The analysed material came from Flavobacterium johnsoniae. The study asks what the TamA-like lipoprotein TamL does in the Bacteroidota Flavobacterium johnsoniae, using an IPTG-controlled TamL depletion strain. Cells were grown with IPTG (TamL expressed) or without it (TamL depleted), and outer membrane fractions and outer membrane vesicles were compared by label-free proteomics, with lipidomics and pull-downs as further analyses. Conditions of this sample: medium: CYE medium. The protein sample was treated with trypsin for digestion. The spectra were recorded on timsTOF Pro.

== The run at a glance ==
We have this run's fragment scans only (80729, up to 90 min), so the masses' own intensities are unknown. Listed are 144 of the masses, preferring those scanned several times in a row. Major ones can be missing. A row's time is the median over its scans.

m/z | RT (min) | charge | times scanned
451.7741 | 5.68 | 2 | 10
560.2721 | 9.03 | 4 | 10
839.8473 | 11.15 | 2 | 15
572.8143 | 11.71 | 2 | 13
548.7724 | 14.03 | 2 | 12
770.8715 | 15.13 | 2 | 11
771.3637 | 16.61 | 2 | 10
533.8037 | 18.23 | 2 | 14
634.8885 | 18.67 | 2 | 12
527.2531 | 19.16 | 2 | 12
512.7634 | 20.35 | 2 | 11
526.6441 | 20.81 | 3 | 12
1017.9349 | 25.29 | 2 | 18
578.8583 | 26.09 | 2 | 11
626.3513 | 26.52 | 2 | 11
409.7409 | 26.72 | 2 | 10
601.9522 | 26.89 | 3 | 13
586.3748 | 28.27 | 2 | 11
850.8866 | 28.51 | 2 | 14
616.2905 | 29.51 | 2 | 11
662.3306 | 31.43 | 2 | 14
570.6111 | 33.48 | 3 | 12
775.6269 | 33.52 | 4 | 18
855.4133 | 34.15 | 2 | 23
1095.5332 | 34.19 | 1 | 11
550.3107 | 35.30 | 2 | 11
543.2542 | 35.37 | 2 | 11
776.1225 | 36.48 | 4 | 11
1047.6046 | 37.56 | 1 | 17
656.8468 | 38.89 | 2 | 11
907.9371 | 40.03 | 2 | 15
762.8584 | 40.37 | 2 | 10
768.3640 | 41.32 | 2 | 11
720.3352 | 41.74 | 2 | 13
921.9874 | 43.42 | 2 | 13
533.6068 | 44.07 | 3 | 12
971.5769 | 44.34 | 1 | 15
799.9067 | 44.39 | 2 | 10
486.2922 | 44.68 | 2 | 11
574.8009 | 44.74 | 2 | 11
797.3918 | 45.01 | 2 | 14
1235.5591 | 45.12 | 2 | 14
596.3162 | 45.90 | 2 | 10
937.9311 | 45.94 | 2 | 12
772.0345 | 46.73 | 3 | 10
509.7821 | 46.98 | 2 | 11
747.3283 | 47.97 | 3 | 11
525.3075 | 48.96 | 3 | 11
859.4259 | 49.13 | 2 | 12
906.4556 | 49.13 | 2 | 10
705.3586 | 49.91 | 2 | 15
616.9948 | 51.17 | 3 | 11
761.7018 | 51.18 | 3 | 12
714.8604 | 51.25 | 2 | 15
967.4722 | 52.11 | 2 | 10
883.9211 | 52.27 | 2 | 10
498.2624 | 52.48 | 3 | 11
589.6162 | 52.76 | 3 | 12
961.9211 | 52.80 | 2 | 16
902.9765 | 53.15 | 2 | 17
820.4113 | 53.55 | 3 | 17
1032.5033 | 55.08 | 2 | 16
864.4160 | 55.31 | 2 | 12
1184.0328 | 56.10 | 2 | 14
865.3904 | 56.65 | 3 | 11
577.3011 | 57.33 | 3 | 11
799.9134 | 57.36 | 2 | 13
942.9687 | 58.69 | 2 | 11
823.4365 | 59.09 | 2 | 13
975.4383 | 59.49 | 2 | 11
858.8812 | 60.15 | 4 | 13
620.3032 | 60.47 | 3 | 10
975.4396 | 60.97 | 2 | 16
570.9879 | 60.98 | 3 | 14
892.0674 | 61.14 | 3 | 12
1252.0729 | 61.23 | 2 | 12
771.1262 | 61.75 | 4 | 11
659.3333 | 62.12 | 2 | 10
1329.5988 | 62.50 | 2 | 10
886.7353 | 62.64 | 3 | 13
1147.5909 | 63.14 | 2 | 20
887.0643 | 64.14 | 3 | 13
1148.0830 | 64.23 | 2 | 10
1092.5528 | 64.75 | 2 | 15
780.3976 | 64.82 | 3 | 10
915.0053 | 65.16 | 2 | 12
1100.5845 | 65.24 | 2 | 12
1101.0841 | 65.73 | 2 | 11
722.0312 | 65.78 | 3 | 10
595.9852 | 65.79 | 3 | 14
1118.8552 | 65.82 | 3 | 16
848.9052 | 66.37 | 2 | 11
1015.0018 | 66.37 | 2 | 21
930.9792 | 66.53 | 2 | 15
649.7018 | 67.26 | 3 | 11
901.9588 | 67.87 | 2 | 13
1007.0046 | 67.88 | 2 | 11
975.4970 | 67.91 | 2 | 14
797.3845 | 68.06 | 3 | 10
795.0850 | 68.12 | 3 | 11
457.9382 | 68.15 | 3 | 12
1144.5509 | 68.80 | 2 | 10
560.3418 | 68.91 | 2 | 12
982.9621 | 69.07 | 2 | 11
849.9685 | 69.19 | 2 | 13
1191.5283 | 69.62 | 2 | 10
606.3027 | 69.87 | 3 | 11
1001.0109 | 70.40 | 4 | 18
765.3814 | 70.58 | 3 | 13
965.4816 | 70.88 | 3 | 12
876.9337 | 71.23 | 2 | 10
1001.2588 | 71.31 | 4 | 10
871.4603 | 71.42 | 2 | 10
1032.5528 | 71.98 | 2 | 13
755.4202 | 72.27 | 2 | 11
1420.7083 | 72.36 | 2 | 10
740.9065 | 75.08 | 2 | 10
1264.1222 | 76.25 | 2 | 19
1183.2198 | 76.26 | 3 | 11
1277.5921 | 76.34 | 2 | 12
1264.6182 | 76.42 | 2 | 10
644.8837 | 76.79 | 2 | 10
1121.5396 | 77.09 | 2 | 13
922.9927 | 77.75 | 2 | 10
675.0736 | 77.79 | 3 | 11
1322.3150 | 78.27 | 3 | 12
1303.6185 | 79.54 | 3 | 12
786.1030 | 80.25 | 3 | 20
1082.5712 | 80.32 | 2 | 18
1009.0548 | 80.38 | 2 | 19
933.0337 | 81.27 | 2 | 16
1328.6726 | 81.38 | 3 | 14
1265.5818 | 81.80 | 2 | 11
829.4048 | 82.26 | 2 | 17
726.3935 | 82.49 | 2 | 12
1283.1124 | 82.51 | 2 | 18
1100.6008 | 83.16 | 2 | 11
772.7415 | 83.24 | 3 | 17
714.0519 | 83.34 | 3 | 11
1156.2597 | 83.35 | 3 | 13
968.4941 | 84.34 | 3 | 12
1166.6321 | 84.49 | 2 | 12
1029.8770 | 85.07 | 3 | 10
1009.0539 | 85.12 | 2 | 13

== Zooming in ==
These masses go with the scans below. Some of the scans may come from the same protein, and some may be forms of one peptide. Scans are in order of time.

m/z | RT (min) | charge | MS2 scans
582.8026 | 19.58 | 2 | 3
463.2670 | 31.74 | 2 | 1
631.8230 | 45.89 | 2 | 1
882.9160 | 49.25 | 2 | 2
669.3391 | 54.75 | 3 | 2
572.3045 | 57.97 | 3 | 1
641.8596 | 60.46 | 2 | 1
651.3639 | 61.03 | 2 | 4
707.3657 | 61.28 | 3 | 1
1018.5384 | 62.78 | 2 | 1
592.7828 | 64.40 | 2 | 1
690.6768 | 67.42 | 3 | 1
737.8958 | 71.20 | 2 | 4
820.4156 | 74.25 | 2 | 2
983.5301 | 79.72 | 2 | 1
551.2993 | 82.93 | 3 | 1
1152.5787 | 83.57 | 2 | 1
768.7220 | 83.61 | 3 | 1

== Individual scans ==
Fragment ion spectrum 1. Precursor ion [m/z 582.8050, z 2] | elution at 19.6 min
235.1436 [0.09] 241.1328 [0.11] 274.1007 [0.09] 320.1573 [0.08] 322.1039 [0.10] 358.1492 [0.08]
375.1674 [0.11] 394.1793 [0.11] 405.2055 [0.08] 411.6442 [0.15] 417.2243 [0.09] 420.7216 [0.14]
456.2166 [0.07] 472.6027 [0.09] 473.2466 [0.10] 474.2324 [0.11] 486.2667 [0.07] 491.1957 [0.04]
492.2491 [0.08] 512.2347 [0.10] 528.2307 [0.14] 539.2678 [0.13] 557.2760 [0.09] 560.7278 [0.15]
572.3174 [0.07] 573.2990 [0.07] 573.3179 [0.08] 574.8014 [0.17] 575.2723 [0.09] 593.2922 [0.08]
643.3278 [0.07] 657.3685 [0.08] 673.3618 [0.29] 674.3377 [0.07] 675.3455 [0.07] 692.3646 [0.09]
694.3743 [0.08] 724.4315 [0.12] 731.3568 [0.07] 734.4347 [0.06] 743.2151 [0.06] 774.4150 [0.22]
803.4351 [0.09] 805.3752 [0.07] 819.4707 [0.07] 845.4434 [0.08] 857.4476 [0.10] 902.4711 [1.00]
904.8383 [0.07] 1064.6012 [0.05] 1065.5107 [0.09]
Candidate: VYGATTVGPGSR (prob. 99%)
From: UDP-N-acetylglucosamine diphosphorylase/glucosamine-1-phosphate N-acetyltransferase (SAMN05444388_10389, A0A1M5KII4)
Fragment assignments: 473.2466: y5, 572.3174: y6, 673.3618: y7, 774.4150: y8, 845.4434: y9, 902.4711: y10, 320.1573: b3, 492.2491: b5, 593.2922: b6, 692.3646: b7, 456.2166: y5-NH3, 474.2324: b5-H2O, 575.2723: b6-H2O, 674.3377: b7-H2O, 235.1436: a2

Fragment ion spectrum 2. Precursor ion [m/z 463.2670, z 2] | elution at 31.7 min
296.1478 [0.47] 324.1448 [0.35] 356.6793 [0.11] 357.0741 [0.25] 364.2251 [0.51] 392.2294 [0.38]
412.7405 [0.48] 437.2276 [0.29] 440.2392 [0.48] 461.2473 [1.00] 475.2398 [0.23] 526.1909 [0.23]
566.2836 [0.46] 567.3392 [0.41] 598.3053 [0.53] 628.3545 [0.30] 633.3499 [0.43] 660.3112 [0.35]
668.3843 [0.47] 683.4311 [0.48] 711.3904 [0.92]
Candidate: TLLHWQK (prob. 98%)
From: Candidate alpha glycosidase Glycoside hydrolase family 13 (Fjoh_1398, A5FK35)
Fragment assignments: 461.2473: y3, 598.3053: y4, 711.3904: y5, 412.7405: y6²⁺, 633.3499: b5-H2O, 437.2276: internal LHW

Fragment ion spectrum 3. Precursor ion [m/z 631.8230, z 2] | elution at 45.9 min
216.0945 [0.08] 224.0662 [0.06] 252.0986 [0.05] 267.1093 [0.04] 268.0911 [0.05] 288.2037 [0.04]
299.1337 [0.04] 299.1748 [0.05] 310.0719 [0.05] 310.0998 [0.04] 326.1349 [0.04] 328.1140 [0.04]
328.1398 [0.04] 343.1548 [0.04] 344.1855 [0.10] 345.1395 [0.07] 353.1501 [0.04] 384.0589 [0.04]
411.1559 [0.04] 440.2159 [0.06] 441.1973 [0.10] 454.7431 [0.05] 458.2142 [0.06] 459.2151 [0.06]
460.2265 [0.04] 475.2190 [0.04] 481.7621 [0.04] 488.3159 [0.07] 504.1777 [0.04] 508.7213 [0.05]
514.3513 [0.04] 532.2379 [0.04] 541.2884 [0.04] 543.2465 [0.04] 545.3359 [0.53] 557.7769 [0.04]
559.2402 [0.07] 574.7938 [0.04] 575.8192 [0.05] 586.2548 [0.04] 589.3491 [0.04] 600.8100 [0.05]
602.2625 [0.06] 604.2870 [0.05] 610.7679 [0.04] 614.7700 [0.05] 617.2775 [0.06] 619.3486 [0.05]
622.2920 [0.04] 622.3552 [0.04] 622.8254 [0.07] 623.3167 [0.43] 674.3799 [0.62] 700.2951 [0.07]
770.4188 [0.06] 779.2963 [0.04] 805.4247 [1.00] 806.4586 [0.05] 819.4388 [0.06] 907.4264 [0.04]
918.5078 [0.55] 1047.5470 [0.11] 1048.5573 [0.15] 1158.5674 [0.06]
Candidate: NTEIMEGTVIR (prob. 99%)
From: UDP-N-acetylglucosamine diphosphorylase/glucosamine-1-phosphate N-acetyltransferase (SAMN05444388_10389, A0A1M5KII4)
Fragment assignments: 288.2037: y2, 488.3159: y4, 545.3359: y5, 674.3799: y6, 805.4247: y7, 918.5078: y8, 1047.5470: y9, 574.7938: y10²⁺, 216.0945: b2, 345.1395: b3, 328.1140: b3-NH3, 440.2159: b4-H2O, 441.1973: b4-NH3, 700.2951: b6-H2O, 622.8254: parent-H2O²⁺, 623.3167: parent-NH3²⁺, 475.2190: internal TEIM, 1048.5573: y9+i

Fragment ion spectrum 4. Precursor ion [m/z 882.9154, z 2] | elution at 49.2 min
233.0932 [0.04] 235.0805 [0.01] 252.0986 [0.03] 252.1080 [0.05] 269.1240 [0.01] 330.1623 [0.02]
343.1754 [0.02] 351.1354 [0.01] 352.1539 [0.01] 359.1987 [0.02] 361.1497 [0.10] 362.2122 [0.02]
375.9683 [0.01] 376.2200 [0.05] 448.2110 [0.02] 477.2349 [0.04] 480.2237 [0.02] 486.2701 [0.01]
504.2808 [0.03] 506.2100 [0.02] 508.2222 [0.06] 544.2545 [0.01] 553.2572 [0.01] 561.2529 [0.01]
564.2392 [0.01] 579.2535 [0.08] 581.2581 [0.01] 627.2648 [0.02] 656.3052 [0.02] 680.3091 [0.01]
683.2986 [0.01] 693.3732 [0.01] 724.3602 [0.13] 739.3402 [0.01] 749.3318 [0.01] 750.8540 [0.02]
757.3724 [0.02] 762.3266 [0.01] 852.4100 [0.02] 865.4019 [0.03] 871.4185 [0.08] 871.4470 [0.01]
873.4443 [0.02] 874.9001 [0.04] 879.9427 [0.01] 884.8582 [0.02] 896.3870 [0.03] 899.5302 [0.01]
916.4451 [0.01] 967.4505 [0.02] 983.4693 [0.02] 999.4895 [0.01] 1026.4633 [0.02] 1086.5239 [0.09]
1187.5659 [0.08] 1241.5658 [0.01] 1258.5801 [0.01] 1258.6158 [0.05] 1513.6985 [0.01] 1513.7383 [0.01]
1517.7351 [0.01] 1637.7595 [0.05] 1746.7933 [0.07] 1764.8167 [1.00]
Candidate: HNPNYLSSVEFDTNK (prob. 90%)
From: Glycerol-3-phosphate dehydrogenase (SAMN05444388_10950, A0A1M5RXL9)
Fragment assignments: 477.2349: y4, 852.4100: y7, 1026.4633: y9, 1513.6985: y13, 757.3724: y13²⁺, 252.1080: b2, 739.3402: b6, 235.0805: b2-NH3, 896.3870: b8-NH3, 448.2110: b8-H2O²⁺, 1764.8167: parent

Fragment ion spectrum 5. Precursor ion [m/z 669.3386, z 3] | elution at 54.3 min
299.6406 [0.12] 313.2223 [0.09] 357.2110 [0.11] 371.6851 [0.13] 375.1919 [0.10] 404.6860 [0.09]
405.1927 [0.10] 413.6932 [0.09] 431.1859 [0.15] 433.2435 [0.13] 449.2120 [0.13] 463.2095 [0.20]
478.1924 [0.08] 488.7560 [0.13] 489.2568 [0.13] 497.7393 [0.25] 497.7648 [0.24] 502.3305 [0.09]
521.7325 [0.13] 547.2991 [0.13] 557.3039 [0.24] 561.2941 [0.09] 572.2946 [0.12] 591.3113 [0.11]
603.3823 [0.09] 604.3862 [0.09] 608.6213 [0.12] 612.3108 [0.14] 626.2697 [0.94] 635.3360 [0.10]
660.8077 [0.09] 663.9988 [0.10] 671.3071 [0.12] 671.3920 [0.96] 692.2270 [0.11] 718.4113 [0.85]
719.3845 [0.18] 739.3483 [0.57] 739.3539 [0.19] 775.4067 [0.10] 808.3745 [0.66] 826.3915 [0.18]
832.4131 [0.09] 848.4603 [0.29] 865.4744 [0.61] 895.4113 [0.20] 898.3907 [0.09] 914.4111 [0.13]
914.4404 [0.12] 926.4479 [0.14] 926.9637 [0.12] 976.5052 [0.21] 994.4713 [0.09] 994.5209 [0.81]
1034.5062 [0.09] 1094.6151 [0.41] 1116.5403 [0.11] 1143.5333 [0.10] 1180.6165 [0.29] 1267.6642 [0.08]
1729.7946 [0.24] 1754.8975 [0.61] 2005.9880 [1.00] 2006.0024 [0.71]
Against scan 4, the neutral mass is about 241.18 Da heavier. Shared peaks include that scan's b6. Moved by the same mass: scan 4's y4 to 718.4113 (y6 here), y9 to 1267.6642 (y11 here), y13 to 1754.8975 (y15 here).
Candidate: HNPNYLSSVEFDTNKLK (prob. 99%)
From: Glycerol-3-phosphate dehydrogenase (SAMN05444388_10950, A0A1M5RXL9)
Fragment assignments: 502.3305: y4, 603.3823: y5, 718.4113: y6, 865.4744: y7, 433.2435: y7²⁺, 994.5209: y8, 497.7648: y8²⁺, 547.2991: y9²⁺, 1180.6165: y10, 1267.6642: y11, 1754.8975: y15, 463.2095: b4, 626.2697: b5, 739.3539: b6, 826.3915: b7, 413.6932: b7²⁺, 848.4603: y7-NH3, 976.5052: y8-H2O, 488.7560: y8-H2O²⁺, 489.2568: y8-NH3²⁺, 808.3745: b7-H2O, 404.6860: b7-H2O²⁺, 895.4113: b8-H2O, 994.4713: b9-H2O, 497.7393: b9-H2O²⁺, 1729.7946: b15-NH3, 2006.0024: parent, 478.1924: internal FDTN

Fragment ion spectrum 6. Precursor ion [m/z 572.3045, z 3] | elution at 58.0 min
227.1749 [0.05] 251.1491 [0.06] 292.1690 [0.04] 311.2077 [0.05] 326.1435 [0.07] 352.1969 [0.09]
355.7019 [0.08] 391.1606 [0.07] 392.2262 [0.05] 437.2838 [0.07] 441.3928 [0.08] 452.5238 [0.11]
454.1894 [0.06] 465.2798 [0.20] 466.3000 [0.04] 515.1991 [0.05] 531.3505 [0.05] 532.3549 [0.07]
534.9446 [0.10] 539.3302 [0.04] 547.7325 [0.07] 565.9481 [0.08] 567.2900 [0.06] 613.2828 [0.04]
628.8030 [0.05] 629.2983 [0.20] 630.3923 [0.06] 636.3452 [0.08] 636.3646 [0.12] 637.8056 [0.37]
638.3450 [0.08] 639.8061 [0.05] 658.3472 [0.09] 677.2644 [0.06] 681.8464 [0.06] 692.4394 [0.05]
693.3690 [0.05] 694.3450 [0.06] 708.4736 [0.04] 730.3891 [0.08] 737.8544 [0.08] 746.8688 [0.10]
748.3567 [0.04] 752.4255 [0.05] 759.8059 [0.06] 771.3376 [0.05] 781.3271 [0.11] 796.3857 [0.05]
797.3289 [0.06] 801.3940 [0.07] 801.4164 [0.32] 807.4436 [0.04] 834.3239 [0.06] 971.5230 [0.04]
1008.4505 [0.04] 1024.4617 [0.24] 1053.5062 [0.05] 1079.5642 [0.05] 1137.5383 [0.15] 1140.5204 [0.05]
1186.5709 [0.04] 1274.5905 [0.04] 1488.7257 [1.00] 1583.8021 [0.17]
Candidate: IITIHLGNGC[Carbamidomethyl]SMTAVK (prob. 90%)
From: Acetate kinase (ackA, A5FE24)
Fragment assignments: 636.3452: y6, 1024.4617: y10, 1137.5383: y11, 1274.5905: y12, 637.8056: y12²⁺, 694.3450: y13²⁺, 1488.7257: y14, 801.4164: y15²⁺, 227.1749: b2, 1079.5642: b10, 628.8030: y12-H2O²⁺, 629.2983: y12-NH3²⁺, 1583.8021: y15-H2O, 251.1491: internal IH, 352.1969: internal TIH, 465.2798: internal ITIH

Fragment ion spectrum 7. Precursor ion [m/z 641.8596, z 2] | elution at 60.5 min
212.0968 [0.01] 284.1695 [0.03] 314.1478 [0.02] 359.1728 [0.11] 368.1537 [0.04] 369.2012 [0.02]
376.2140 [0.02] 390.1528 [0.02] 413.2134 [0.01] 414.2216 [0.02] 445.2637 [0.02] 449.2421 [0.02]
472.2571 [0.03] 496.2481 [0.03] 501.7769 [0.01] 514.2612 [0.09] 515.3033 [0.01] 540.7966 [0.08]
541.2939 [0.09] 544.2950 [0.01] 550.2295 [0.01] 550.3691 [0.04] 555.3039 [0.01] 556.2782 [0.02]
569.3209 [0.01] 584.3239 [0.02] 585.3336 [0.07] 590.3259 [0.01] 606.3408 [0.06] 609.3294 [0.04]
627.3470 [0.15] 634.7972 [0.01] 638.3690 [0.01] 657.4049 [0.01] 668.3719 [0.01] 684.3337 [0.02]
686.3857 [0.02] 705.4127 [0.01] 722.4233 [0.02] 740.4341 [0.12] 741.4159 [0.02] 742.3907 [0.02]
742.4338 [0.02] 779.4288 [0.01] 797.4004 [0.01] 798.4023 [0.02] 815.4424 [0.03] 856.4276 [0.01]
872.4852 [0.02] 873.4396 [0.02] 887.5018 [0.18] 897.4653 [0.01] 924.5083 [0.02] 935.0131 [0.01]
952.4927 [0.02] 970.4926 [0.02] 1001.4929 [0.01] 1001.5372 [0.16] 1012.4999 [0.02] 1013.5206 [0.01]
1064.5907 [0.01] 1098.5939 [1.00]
Candidate: AIPNFLLTEHK (prob. 99%)
From: Acetate kinase (ackA, A5FE24)
Fragment assignments: 284.1695: y2, 413.2134: y3, 514.2612: y4, 627.3470: y5, 740.4341: y6, 887.5018: y7, 1001.5372: y8, 1098.5939: y9, 606.3408: y10²⁺, 496.2481: y4-H2O, 609.3294: y5-H2O, 722.4233: y6-H2O, 540.7966: y9-H2O²⁺, 541.2939: y9-NH3²⁺, 638.3690: b6-H2O, 359.1728: internal PNF, 368.1537: internal TEH, 472.2571: internal IPNF, 686.3857: internal PNFLLT

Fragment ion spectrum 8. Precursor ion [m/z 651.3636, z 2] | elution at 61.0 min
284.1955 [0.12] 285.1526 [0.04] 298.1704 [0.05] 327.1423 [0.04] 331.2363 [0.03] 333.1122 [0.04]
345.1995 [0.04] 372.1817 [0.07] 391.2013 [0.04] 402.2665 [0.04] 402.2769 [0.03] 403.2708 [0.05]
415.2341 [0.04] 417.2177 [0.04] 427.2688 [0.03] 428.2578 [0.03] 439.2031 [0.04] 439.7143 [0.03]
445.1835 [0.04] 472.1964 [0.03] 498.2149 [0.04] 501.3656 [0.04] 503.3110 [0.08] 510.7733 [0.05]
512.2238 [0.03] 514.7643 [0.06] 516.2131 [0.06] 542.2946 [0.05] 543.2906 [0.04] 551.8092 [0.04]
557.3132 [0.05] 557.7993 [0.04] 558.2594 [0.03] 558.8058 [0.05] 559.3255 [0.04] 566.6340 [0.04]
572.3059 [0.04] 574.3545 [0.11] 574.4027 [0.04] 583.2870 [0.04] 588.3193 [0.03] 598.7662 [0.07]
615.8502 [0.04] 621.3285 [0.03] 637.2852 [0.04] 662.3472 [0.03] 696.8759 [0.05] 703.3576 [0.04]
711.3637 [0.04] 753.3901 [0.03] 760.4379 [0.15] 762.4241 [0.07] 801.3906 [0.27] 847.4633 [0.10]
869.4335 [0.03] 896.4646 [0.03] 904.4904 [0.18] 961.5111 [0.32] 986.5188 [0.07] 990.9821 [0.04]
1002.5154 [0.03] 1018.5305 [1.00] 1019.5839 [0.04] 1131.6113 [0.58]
Candidate: AVIGGGSWATAIAK (prob. 99%)
From: Glycerol-3-phosphate dehydrogenase (SAMN05444388_10950, A0A1M5RXL9)
Fragment assignments: 331.2363: y3, 402.2665: y4, 503.3110: y5, 574.3545: y6, 760.4379: y7, 847.4633: y8, 904.4904: y9, 961.5111: y10, 1018.5305: y11, 1131.6113: y12, 615.8502: y13²⁺, 284.1955: b3, 542.2946: b7, 415.2341: y8-H2O²⁺, 557.3132: y12-H2O²⁺, 557.7993: y12-NH3²⁺

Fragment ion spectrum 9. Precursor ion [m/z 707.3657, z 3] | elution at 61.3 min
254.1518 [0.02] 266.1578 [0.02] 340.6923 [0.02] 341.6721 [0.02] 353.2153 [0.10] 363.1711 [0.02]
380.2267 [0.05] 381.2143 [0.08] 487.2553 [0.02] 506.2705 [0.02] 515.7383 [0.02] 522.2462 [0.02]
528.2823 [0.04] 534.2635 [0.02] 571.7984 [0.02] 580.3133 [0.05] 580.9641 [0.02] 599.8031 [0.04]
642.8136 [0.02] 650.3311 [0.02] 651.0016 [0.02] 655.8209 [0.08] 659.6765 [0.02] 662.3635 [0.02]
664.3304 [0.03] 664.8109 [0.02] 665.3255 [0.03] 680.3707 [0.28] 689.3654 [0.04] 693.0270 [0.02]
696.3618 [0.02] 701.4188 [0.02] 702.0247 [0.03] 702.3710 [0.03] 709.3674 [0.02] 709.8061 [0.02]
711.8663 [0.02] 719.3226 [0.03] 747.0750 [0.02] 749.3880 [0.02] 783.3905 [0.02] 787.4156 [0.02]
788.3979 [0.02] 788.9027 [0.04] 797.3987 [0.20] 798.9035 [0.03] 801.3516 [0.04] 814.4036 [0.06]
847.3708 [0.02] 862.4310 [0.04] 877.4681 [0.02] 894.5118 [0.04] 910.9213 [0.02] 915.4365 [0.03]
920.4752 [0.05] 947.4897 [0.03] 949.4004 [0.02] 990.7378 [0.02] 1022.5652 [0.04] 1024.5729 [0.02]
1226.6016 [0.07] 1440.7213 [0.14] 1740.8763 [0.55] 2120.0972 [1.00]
Candidate: not identified

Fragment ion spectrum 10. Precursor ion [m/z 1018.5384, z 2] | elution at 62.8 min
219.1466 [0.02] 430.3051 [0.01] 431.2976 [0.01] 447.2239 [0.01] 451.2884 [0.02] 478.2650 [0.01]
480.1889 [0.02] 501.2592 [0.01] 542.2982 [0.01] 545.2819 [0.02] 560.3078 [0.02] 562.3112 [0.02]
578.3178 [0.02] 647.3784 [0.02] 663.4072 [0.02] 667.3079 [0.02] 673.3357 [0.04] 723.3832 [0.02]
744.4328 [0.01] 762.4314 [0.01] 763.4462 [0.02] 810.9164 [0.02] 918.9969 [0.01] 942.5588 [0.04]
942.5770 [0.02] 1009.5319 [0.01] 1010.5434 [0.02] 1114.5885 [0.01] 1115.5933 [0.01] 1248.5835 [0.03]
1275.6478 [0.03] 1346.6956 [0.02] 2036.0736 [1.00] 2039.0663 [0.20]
Candidate: LSYLTIAC[Carbamidomethyl]GDPEKASIVAK (prob. 90%)
From: Glycerol-3-phosphate dehydrogenase (SAMN05444388_10950, A0A1M5RXL9)
Fragment assignments: 430.3051: y4, 942.5588: y9, 1114.5885: y11, 673.3357: y13²⁺, 578.3178: b5, 762.4314: b7, 560.3078: b5-H2O, 744.4328: b7-H2O, 1009.5319: parent-H2O²⁺, 1115.5933: y11+i

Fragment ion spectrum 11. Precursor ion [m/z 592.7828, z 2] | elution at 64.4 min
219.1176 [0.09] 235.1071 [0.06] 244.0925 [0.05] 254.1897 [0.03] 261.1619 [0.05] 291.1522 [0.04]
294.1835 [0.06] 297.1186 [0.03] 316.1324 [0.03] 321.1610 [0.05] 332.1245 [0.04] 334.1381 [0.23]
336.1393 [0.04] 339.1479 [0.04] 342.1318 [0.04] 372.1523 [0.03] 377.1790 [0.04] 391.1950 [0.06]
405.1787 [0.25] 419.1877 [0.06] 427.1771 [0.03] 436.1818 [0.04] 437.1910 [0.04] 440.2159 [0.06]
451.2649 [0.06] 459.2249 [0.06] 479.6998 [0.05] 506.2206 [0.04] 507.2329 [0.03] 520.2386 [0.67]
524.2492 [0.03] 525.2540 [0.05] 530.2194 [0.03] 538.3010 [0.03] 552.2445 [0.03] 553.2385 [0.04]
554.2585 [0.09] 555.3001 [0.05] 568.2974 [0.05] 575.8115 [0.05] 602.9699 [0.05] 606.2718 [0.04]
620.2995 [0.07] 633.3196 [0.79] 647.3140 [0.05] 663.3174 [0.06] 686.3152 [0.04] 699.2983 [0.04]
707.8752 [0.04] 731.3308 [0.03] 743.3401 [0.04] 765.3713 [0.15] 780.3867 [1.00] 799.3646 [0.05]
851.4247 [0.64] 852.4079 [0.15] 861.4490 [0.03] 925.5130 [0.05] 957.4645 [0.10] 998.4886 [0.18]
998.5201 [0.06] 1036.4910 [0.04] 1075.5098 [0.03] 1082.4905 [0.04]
Candidate: ADFAFLTEDR (prob. 99%)
From: UDP-N-acetylglucosamine diphosphorylase/glucosamine-1-phosphate N-acetyltransferase (SAMN05444388_10389, A0A1M5KII4)
Fragment assignments: 419.1877: y3, 520.2386: y4, 633.3196: y5, 780.3867: y6, 851.4247: y7, 998.4886: y8, 334.1381: b3, 405.1787: b4, 552.2445: b5, 316.1324: b3-H2O, 647.3140: b6-H2O, 377.1790: a4, 524.2492: a5, 261.1619: internal FL

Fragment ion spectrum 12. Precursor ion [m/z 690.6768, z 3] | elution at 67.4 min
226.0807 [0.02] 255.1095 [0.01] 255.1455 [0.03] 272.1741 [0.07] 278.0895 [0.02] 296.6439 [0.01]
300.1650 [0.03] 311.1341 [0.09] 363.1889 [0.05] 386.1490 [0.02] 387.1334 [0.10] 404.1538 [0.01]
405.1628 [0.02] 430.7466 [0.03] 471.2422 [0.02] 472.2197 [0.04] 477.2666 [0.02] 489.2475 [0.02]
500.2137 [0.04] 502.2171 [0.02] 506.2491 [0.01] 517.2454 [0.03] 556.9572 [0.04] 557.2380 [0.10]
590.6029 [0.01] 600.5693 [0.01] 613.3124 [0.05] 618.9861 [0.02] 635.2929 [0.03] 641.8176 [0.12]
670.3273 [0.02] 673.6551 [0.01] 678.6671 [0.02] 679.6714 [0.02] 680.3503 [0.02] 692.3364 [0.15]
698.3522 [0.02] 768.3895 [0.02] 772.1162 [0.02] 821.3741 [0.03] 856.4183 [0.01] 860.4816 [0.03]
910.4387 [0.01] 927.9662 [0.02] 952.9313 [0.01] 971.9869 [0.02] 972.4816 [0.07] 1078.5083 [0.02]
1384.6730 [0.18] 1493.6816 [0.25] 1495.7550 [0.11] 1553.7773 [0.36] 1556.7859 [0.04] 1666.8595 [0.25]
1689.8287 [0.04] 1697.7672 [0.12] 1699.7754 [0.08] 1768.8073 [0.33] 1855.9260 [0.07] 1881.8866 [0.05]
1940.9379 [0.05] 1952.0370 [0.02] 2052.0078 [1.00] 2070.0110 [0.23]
Candidate: QSGMLGLTGYSDLRDIESK (prob. 90%)
From: Acetate kinase (ackA, A5FE24)
Fragment assignments: 363.1889: y3, 860.4816: y7, 430.7466: y7²⁺, 613.3124: y10²⁺, 641.8176: y11²⁺, 692.3364: y12²⁺, 1553.7773: y14, 1666.8595: y15, 927.9662: y17²⁺, 404.1538: b4, 517.2454: b5, 768.3895: y14-H2O²⁺, 255.1095: b3-H2O, 386.1490: b4-H2O, 387.1334: b4-NH3, 500.2137: b5-NH3, 557.2380: b6-NH3, 670.3273: b7-NH3, 1078.5083: b11-NH3, 1689.8287: b16-H2O, 910.4387: b17-NH3²⁺, 489.2475: a5, 2070.0110: parent
Likely interfering peptide: WIAGFPEGQEAWSDYRR (3+, m/z 689.99): 1493.6816: y12, 1697.7672: y14, 1768.8073: y15, 1881.8866: y16

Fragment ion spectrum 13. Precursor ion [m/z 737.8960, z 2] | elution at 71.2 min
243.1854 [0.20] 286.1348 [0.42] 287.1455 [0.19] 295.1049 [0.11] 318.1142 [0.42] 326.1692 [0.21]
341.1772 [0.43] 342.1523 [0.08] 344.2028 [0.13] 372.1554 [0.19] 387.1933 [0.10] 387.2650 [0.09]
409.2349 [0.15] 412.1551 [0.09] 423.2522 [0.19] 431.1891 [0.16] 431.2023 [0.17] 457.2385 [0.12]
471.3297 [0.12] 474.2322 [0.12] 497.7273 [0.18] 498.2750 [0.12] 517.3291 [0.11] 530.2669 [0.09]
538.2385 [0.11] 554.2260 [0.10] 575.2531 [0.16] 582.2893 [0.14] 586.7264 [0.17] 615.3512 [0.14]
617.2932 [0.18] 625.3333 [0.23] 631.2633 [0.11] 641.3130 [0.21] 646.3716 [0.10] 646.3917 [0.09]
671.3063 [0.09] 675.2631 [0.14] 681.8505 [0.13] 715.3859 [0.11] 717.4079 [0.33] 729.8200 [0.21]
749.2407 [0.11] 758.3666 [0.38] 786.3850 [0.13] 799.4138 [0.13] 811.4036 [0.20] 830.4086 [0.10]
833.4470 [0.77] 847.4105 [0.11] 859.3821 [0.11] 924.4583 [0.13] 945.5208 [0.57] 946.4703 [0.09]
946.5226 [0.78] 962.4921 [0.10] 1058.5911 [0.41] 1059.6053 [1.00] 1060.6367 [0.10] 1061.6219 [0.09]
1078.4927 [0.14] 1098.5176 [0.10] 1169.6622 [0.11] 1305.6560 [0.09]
Candidate: VADMLLDAETGVIK (prob. 90%)
From: Acetate kinase (ackA, A5FE24)
Fragment assignments: 517.3291: y5, 646.3716: y6, 717.4079: y7, 945.5208: y9, 1058.5911: y10, 286.1348: b3, 530.2669: b5, 758.3666: b7, 625.3333: b6-H2O, 811.4036: b8-H2O, 1098.5176: b11-H2O, 431.1891: internal ADML

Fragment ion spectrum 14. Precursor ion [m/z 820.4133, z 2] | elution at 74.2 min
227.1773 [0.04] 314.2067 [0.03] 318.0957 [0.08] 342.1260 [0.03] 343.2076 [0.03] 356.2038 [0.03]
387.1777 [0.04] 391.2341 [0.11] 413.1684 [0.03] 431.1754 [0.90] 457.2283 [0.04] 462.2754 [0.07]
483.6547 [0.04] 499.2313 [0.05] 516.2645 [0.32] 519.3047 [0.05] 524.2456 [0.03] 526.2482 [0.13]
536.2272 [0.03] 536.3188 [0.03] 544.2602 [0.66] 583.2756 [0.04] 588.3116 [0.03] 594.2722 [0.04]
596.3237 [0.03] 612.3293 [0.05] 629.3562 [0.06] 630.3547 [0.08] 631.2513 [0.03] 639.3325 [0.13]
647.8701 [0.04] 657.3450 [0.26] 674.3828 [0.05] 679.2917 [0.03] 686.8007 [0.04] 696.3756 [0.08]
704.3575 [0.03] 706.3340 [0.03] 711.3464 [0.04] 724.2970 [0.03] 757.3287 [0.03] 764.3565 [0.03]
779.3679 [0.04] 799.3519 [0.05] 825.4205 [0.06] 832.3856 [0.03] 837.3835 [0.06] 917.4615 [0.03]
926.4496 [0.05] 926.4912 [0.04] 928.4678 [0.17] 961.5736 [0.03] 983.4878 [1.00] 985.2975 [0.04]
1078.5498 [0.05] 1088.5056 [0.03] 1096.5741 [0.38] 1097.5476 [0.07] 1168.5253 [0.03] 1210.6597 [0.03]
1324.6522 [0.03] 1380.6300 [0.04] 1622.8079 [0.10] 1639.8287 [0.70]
Candidate: ISDDIIGTEYAAMLK (prob. 99%)
From: Glycerol-3-phosphate dehydrogenase (SAMN05444388_10950, A0A1M5RXL9)
Fragment assignments: 391.2341: y3, 462.2754: y4, 696.3756: y6, 825.4205: y7, 926.4496: y8, 983.4878: y9, 1096.5741: y10, 431.1754: b4, 544.2602: b5, 657.3450: b6, 1380.6300: b13, 1078.5498: y10-H2O, 596.3237: y11-H2O²⁺, 711.3464: y13-H2O²⁺, 413.1684: b4-H2O, 526.2482: b5-H2O, 639.3325: b6-H2O, 516.2645: a5, 1639.8287: parent, 227.1773: internal II, 318.0957: internal SDD, 457.2283: internal DDII

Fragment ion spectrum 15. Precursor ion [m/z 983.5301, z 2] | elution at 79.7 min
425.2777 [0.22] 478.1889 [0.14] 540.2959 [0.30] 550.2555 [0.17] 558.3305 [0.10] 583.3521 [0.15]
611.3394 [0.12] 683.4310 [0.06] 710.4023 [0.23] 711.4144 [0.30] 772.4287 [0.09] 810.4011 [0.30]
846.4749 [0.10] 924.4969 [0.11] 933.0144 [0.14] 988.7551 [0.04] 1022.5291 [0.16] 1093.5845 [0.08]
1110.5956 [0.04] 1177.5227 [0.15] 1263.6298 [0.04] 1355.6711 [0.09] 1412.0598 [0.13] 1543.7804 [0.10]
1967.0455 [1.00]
Candidate: TPIIDAVYAVLYEGKDAK (prob. 90%)
From: Glycerol-3-phosphate dehydrogenase (SAMN05444388_10950, A0A1M5RXL9)
Fragment assignments: 810.4011: y7, 1093.5845: y10, 933.0144: y17²⁺, 425.2777: b4, 540.2959: b5, 611.3394: b6, 710.4023: b7, 924.4969: y17-NH3²⁺

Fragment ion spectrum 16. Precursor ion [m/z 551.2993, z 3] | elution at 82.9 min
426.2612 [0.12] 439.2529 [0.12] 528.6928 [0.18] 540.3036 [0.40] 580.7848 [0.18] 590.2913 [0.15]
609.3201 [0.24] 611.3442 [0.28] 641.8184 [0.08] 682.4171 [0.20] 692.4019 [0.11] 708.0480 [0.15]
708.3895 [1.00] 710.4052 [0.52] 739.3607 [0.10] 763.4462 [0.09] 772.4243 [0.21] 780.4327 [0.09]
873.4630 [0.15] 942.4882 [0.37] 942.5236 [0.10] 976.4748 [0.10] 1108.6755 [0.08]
Relative to scan 15, the neutral mass is about 314.17 Da lighter. Shared peaks include scan 15's b5, b6 and b7.
Candidate: TPIIDAVYAVLYEGK (prob. 90%)
From: Glycerol-3-phosphate dehydrogenase (SAMN05444388_10950, A0A1M5RXL9)
Fragment assignments: 609.3201: y5, 708.3895: y6, 942.4882: y8, 540.3036: b5, 611.3442: b6, 710.4052: b7, 873.4630: b8, 692.4019: b7-H2O, 439.2529: internal PIID

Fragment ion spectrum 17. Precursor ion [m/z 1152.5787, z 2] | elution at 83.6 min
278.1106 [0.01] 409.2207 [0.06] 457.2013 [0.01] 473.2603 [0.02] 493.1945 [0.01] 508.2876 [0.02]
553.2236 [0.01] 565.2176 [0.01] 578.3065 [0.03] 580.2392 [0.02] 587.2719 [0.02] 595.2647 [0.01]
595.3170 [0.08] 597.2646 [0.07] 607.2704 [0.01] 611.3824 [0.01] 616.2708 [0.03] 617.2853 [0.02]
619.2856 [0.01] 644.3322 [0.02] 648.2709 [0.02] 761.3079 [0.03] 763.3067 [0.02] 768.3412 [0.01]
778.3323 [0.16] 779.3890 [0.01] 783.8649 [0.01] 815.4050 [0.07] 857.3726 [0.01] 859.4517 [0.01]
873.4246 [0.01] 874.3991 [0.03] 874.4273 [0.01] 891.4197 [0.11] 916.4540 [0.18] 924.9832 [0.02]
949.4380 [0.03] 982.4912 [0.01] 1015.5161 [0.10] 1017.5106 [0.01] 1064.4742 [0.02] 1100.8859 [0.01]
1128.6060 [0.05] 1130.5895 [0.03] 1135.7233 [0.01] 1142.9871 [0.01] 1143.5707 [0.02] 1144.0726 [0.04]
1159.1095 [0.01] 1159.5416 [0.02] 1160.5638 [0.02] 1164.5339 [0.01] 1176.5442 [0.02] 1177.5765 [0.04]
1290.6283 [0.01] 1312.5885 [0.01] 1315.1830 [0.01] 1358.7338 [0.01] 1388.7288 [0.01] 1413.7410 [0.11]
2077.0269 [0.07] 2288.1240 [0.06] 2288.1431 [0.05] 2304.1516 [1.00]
Candidate: NINDSAYLGDLLVTGYSVFSR (prob. 99%)
From: Glycerol-3-phosphate dehydrogenase (SAMN05444388_10950, A0A1M5RXL9)
Fragment assignments: 409.2207: y3, 508.2876: y4, 595.3170: y5, 815.4050: y7, 916.4540: y8, 1015.5161: y9, 1128.6060: y10, 1413.7410: y13, 2077.0269: y19, 457.2013: b4, 778.3323: b7, 891.4197: b8, 1176.5442: b11, 1388.7288: b13, 597.2646: b6-H2O, 761.3079: b7-NH3, 873.4246: b8-H2O, 874.3991: b8-NH3, 1159.5416: b11-NH3, 1143.5707: parent-H2O²⁺, 1144.0726: parent-NH3²⁺, 2304.1516: parent, 874.4273: b8-H2O+i

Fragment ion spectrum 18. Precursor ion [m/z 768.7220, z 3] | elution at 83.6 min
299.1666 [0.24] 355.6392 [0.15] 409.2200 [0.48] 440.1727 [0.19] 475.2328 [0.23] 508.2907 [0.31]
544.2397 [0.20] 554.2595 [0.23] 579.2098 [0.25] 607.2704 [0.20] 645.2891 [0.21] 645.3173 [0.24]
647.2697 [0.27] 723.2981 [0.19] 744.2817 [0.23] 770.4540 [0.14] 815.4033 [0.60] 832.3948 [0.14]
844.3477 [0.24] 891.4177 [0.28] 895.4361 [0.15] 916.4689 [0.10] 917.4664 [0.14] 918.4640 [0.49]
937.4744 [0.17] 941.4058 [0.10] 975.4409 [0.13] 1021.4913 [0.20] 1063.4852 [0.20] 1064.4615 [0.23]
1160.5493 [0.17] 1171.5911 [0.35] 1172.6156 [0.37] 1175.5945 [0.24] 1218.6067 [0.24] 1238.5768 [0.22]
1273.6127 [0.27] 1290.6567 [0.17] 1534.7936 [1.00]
The same neutral mass as scan 17, in a different charge state and at about the same time. Shared peaks include scan 17's b8, y3, y4, y7 and y8.
Candidate: NINDSAYLGDLLVTGYSVFSR (prob. 90%)
From: Glycerol-3-phosphate dehydrogenase (SAMN05444388_10950, A0A1M5RXL9)
Fragment assignments: 409.2200: y3, 508.2907: y4, 815.4033: y7, 916.4689: y8, 544.2397: b5, 891.4177: b8, 1063.4852: b10, 440.1727: b4-NH3

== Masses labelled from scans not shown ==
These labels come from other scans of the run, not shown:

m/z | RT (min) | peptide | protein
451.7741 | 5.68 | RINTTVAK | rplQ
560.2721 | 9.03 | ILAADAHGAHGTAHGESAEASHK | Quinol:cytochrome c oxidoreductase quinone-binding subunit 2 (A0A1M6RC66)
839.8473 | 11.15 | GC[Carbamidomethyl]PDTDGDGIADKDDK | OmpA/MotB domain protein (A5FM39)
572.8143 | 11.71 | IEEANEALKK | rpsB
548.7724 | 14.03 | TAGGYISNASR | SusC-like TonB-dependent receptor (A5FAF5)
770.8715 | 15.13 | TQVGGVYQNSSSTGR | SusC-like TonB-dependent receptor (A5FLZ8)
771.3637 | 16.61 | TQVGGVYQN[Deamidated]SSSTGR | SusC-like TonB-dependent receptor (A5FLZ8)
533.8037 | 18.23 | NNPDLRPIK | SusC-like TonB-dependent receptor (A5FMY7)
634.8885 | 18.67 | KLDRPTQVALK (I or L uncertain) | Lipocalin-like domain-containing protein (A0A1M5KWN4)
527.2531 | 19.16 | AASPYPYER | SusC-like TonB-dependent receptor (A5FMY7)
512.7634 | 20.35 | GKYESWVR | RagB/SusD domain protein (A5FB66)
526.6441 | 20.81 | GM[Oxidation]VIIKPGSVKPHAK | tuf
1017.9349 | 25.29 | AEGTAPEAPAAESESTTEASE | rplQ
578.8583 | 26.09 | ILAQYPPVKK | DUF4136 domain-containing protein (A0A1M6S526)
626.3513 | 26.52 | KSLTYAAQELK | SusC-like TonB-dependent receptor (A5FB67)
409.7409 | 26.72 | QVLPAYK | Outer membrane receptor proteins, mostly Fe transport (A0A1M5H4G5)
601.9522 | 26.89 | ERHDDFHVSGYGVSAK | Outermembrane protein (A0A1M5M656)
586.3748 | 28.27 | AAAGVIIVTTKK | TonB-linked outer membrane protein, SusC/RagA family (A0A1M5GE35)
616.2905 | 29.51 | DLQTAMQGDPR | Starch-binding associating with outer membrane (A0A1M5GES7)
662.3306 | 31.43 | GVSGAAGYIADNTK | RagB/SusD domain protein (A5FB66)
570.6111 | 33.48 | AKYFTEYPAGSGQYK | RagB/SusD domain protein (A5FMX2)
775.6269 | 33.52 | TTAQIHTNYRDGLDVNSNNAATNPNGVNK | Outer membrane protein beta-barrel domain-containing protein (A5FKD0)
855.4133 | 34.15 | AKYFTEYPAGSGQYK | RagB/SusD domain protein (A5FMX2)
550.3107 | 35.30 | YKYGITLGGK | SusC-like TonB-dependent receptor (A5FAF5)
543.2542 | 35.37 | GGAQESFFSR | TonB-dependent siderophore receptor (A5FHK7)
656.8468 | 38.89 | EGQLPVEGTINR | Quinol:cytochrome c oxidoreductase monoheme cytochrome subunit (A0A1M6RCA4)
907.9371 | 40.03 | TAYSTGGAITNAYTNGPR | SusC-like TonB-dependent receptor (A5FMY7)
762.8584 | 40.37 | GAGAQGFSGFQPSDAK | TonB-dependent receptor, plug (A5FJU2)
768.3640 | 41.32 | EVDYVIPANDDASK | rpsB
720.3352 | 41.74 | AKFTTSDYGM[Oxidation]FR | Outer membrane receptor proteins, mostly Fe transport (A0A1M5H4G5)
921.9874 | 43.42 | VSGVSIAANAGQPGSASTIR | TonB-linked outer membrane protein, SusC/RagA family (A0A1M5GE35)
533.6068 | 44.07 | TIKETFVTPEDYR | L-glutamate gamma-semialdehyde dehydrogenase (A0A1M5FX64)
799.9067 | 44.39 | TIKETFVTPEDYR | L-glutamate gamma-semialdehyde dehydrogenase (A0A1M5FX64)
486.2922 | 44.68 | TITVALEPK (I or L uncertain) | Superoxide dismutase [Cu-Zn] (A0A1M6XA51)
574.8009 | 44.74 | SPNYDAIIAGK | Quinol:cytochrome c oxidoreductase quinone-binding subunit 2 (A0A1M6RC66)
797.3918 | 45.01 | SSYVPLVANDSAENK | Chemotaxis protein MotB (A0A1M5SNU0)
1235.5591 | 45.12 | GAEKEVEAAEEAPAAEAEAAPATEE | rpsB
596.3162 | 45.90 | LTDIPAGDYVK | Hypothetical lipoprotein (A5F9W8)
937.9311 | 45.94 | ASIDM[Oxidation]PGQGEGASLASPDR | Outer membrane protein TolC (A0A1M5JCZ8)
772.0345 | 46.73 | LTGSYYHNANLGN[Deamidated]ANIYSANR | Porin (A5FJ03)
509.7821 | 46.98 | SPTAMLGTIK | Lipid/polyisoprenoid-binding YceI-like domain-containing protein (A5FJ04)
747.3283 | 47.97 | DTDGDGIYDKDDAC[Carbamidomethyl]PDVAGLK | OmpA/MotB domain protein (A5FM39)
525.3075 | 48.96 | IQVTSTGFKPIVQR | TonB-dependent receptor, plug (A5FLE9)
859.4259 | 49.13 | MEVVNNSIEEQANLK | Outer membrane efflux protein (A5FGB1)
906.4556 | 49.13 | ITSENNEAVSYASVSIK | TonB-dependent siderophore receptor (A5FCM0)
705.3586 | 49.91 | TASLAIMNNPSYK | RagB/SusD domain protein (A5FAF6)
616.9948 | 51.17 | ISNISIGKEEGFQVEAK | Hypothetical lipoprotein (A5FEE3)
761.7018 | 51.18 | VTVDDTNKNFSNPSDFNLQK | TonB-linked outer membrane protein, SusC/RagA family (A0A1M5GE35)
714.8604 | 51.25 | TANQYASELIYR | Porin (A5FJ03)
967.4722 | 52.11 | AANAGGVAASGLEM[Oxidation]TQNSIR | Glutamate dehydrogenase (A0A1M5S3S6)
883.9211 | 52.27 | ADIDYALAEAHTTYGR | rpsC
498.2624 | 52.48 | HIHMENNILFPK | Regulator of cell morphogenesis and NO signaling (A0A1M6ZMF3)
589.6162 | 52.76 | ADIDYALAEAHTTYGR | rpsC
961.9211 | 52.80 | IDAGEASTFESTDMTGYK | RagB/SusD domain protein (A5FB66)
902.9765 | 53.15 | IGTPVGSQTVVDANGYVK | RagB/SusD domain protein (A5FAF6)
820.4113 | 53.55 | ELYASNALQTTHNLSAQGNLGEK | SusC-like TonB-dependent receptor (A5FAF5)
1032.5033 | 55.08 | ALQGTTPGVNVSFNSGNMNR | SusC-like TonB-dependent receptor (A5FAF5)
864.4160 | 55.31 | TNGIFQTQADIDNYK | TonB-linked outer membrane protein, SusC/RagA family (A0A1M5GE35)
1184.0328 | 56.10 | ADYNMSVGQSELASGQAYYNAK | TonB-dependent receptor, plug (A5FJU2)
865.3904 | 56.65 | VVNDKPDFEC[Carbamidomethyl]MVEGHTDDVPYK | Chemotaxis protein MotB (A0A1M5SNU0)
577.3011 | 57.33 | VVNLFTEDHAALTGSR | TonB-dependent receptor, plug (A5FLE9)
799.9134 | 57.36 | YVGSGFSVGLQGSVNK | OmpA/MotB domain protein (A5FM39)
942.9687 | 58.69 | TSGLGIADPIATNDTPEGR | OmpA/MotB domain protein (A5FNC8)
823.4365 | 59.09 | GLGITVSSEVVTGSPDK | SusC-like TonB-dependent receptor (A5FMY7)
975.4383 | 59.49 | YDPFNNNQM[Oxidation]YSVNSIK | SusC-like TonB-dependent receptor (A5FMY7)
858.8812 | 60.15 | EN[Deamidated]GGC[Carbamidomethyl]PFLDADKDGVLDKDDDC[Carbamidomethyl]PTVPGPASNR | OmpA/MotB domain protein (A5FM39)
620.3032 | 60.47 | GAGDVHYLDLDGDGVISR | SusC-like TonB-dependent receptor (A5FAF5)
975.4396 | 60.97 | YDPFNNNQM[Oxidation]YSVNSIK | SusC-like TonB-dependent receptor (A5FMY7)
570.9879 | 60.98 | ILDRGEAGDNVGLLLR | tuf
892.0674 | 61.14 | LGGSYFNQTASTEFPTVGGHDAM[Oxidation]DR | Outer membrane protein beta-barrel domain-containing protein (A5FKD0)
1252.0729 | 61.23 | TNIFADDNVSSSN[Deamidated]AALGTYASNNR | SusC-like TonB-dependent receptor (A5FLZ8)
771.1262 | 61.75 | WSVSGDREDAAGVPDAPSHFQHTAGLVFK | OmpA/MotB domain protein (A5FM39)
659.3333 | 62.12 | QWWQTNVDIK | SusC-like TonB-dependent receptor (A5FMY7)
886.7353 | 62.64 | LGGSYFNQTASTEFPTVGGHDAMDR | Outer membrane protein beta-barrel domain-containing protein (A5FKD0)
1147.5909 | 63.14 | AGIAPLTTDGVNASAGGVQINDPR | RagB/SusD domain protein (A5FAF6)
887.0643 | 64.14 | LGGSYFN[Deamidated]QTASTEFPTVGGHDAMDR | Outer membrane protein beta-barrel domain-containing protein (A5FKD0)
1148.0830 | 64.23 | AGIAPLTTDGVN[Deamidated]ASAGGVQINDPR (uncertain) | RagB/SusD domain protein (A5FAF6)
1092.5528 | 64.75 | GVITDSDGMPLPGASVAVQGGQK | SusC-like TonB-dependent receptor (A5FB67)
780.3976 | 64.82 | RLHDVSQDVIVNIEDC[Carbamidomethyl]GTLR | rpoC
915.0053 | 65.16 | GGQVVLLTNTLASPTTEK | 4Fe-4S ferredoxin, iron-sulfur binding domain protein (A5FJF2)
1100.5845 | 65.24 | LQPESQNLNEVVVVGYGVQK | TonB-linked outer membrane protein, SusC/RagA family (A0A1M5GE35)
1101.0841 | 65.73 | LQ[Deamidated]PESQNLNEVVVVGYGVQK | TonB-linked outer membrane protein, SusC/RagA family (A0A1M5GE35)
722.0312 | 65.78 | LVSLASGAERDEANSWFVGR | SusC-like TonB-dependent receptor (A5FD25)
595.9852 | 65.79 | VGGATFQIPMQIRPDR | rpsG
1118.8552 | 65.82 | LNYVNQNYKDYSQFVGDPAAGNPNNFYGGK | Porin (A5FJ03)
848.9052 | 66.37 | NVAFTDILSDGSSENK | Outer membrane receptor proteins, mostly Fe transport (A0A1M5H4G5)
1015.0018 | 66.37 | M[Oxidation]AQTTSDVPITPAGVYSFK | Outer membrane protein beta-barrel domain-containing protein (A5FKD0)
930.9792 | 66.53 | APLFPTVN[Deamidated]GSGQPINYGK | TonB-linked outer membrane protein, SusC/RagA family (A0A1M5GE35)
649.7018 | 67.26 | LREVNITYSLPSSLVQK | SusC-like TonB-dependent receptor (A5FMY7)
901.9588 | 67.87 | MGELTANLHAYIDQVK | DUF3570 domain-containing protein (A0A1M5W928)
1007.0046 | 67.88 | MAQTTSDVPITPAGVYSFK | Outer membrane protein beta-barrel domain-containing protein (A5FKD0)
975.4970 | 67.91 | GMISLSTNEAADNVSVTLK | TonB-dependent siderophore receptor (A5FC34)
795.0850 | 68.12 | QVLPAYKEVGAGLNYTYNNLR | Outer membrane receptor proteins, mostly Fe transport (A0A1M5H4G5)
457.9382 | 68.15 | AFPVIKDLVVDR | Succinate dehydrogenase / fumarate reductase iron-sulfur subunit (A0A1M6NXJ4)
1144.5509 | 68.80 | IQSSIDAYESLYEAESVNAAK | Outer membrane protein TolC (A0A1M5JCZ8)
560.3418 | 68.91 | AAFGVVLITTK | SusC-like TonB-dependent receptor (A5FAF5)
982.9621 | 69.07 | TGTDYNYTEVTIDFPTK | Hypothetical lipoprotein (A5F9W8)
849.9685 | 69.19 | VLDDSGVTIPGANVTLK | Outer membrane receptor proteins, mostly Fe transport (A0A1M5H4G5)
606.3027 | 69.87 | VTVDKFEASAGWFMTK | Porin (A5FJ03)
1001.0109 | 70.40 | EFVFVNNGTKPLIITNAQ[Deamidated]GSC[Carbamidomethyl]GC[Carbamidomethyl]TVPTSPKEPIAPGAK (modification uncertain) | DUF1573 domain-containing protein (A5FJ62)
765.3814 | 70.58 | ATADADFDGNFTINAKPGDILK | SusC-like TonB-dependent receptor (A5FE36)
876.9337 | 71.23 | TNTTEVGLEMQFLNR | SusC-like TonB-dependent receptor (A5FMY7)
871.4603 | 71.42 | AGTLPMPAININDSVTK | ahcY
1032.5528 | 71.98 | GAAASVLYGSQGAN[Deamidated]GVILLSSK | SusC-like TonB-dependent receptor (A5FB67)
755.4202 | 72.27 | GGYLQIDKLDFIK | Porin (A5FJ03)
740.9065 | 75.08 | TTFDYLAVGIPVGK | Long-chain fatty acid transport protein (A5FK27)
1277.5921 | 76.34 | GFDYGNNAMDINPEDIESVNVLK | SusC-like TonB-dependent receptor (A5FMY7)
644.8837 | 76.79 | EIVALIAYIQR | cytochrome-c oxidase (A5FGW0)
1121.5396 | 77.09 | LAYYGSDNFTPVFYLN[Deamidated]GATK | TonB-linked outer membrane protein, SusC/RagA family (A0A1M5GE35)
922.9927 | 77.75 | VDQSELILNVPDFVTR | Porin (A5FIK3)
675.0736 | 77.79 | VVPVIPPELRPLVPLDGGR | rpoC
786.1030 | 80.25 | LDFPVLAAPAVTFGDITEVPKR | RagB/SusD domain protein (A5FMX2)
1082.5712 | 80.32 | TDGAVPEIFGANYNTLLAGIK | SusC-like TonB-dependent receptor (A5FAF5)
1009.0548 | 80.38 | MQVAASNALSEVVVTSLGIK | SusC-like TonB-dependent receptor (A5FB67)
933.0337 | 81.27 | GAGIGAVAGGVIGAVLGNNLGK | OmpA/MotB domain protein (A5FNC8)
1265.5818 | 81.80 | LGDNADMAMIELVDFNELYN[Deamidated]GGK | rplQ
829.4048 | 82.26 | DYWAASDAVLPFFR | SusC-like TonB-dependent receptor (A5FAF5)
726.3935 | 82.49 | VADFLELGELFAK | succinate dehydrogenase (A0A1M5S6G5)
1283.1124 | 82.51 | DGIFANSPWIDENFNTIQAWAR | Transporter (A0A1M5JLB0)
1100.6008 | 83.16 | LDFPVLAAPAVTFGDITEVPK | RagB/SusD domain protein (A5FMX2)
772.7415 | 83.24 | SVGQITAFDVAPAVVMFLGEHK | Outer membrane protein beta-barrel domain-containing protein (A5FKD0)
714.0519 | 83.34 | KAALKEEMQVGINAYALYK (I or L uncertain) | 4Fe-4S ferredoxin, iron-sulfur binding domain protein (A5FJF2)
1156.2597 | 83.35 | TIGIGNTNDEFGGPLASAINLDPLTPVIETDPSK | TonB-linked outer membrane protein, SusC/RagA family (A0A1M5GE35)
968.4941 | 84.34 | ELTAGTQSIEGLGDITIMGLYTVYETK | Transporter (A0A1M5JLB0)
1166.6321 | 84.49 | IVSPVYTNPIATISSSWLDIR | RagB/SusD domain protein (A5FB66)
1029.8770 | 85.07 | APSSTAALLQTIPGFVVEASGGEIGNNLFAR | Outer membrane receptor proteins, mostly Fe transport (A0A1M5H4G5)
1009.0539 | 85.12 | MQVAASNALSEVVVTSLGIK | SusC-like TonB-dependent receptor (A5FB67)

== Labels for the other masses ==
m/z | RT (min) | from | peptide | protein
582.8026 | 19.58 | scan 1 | VYGATTVGPGSR | UDP-N-acetylglucosamine diphosphorylase/glucosamine-1-phosphate N-acetyltransferase (A0A1M5KII4)
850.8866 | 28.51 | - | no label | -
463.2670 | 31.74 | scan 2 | TLLHWQK | Candidate alpha glycosidase Glycoside hydrolase family 13 (A5FK35)
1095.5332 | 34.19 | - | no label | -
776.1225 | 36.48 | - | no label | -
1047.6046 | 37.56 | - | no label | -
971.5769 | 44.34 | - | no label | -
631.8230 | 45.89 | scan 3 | NTEIMEGTVIR | UDP-N-acetylglucosamine diphosphorylase/glucosamine-1-phosphate N-acetyltransferase (A0A1M5KII4)
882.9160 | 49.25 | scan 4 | HNPNYLSSVEFDTNK | Glycerol-3-phosphate dehydrogenase (A0A1M5RXL9)
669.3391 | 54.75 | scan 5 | HNPNYLSSVEFDTNKLK | Glycerol-3-phosphate dehydrogenase (A0A1M5RXL9)
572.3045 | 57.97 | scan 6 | IITIHLGNGC[Carbamidomethyl]SMTAVK | ackA
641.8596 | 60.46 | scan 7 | AIPNFLLTEHK | ackA
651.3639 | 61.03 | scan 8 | AVIGGGSWATAIAK | Glycerol-3-phosphate dehydrogenase (A0A1M5RXL9)
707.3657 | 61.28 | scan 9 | no label | -
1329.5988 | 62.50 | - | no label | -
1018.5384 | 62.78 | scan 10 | LSYLTIAC[Carbamidomethyl]GDPEKASIVAK | Glycerol-3-phosphate dehydrogenase (A0A1M5RXL9)
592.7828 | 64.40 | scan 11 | ADFAFLTEDR | UDP-N-acetylglucosamine diphosphorylase/glucosamine-1-phosphate N-acetyltransferase (A0A1M5KII4)
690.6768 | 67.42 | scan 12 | QSGMLGLTGYSDLRDIESK | ackA
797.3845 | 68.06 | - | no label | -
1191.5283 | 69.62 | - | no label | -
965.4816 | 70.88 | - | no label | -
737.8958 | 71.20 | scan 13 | VADMLLDAETGVIK | ackA
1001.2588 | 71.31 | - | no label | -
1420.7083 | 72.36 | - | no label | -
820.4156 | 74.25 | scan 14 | ISDDIIGTEYAAMLK | Glycerol-3-phosphate dehydrogenase (A0A1M5RXL9)
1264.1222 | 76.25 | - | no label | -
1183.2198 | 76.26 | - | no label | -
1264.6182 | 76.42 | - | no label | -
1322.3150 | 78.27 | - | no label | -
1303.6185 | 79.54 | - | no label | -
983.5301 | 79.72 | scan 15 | TPIIDAVYAVLYEGKDAK | Glycerol-3-phosphate dehydrogenase (A0A1M5RXL9)
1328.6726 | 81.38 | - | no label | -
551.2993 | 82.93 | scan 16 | TPIIDAVYAVLYEGK | Glycerol-3-phosphate dehydrogenase (A0A1M5RXL9)
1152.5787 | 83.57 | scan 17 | NINDSAYLGDLLVTGYSVFSR | Glycerol-3-phosphate dehydrogenase (A0A1M5RXL9)
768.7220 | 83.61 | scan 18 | NINDSAYLGDLLVTGYSVFSR | Glycerol-3-phosphate dehydrogenase (A0A1M5RXL9)

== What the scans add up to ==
- Scans 1, 3 and 11: 3 peptides of UDP-N-acetylglucosamine diphosphorylase/glucosamine-1-phosphate N-acetyltransferase (SAMN05444388_10389, A0A1M5KII4). These scans cover residues 142-151, 193-203 and 220-231 of its 391 residues.
- Scans 4, 5, 8, 10, 14, 15, 16, 17 and 18: 8 peptides of Glycerol-3-phosphate dehydrogenase (SAMN05444388_10950, A0A1M5RXL9). These scans cover residues 8-21, 48-64, 151-169, 180-194, 238-258 and 303-320 of its 331 residues.
- Scans 6, 7, 12 and 13: 4 peptides of Acetate kinase (ackA, A5FE24). These scans cover residues 66-79, 162-172, 200-215 and 267-285 of its 394 residues.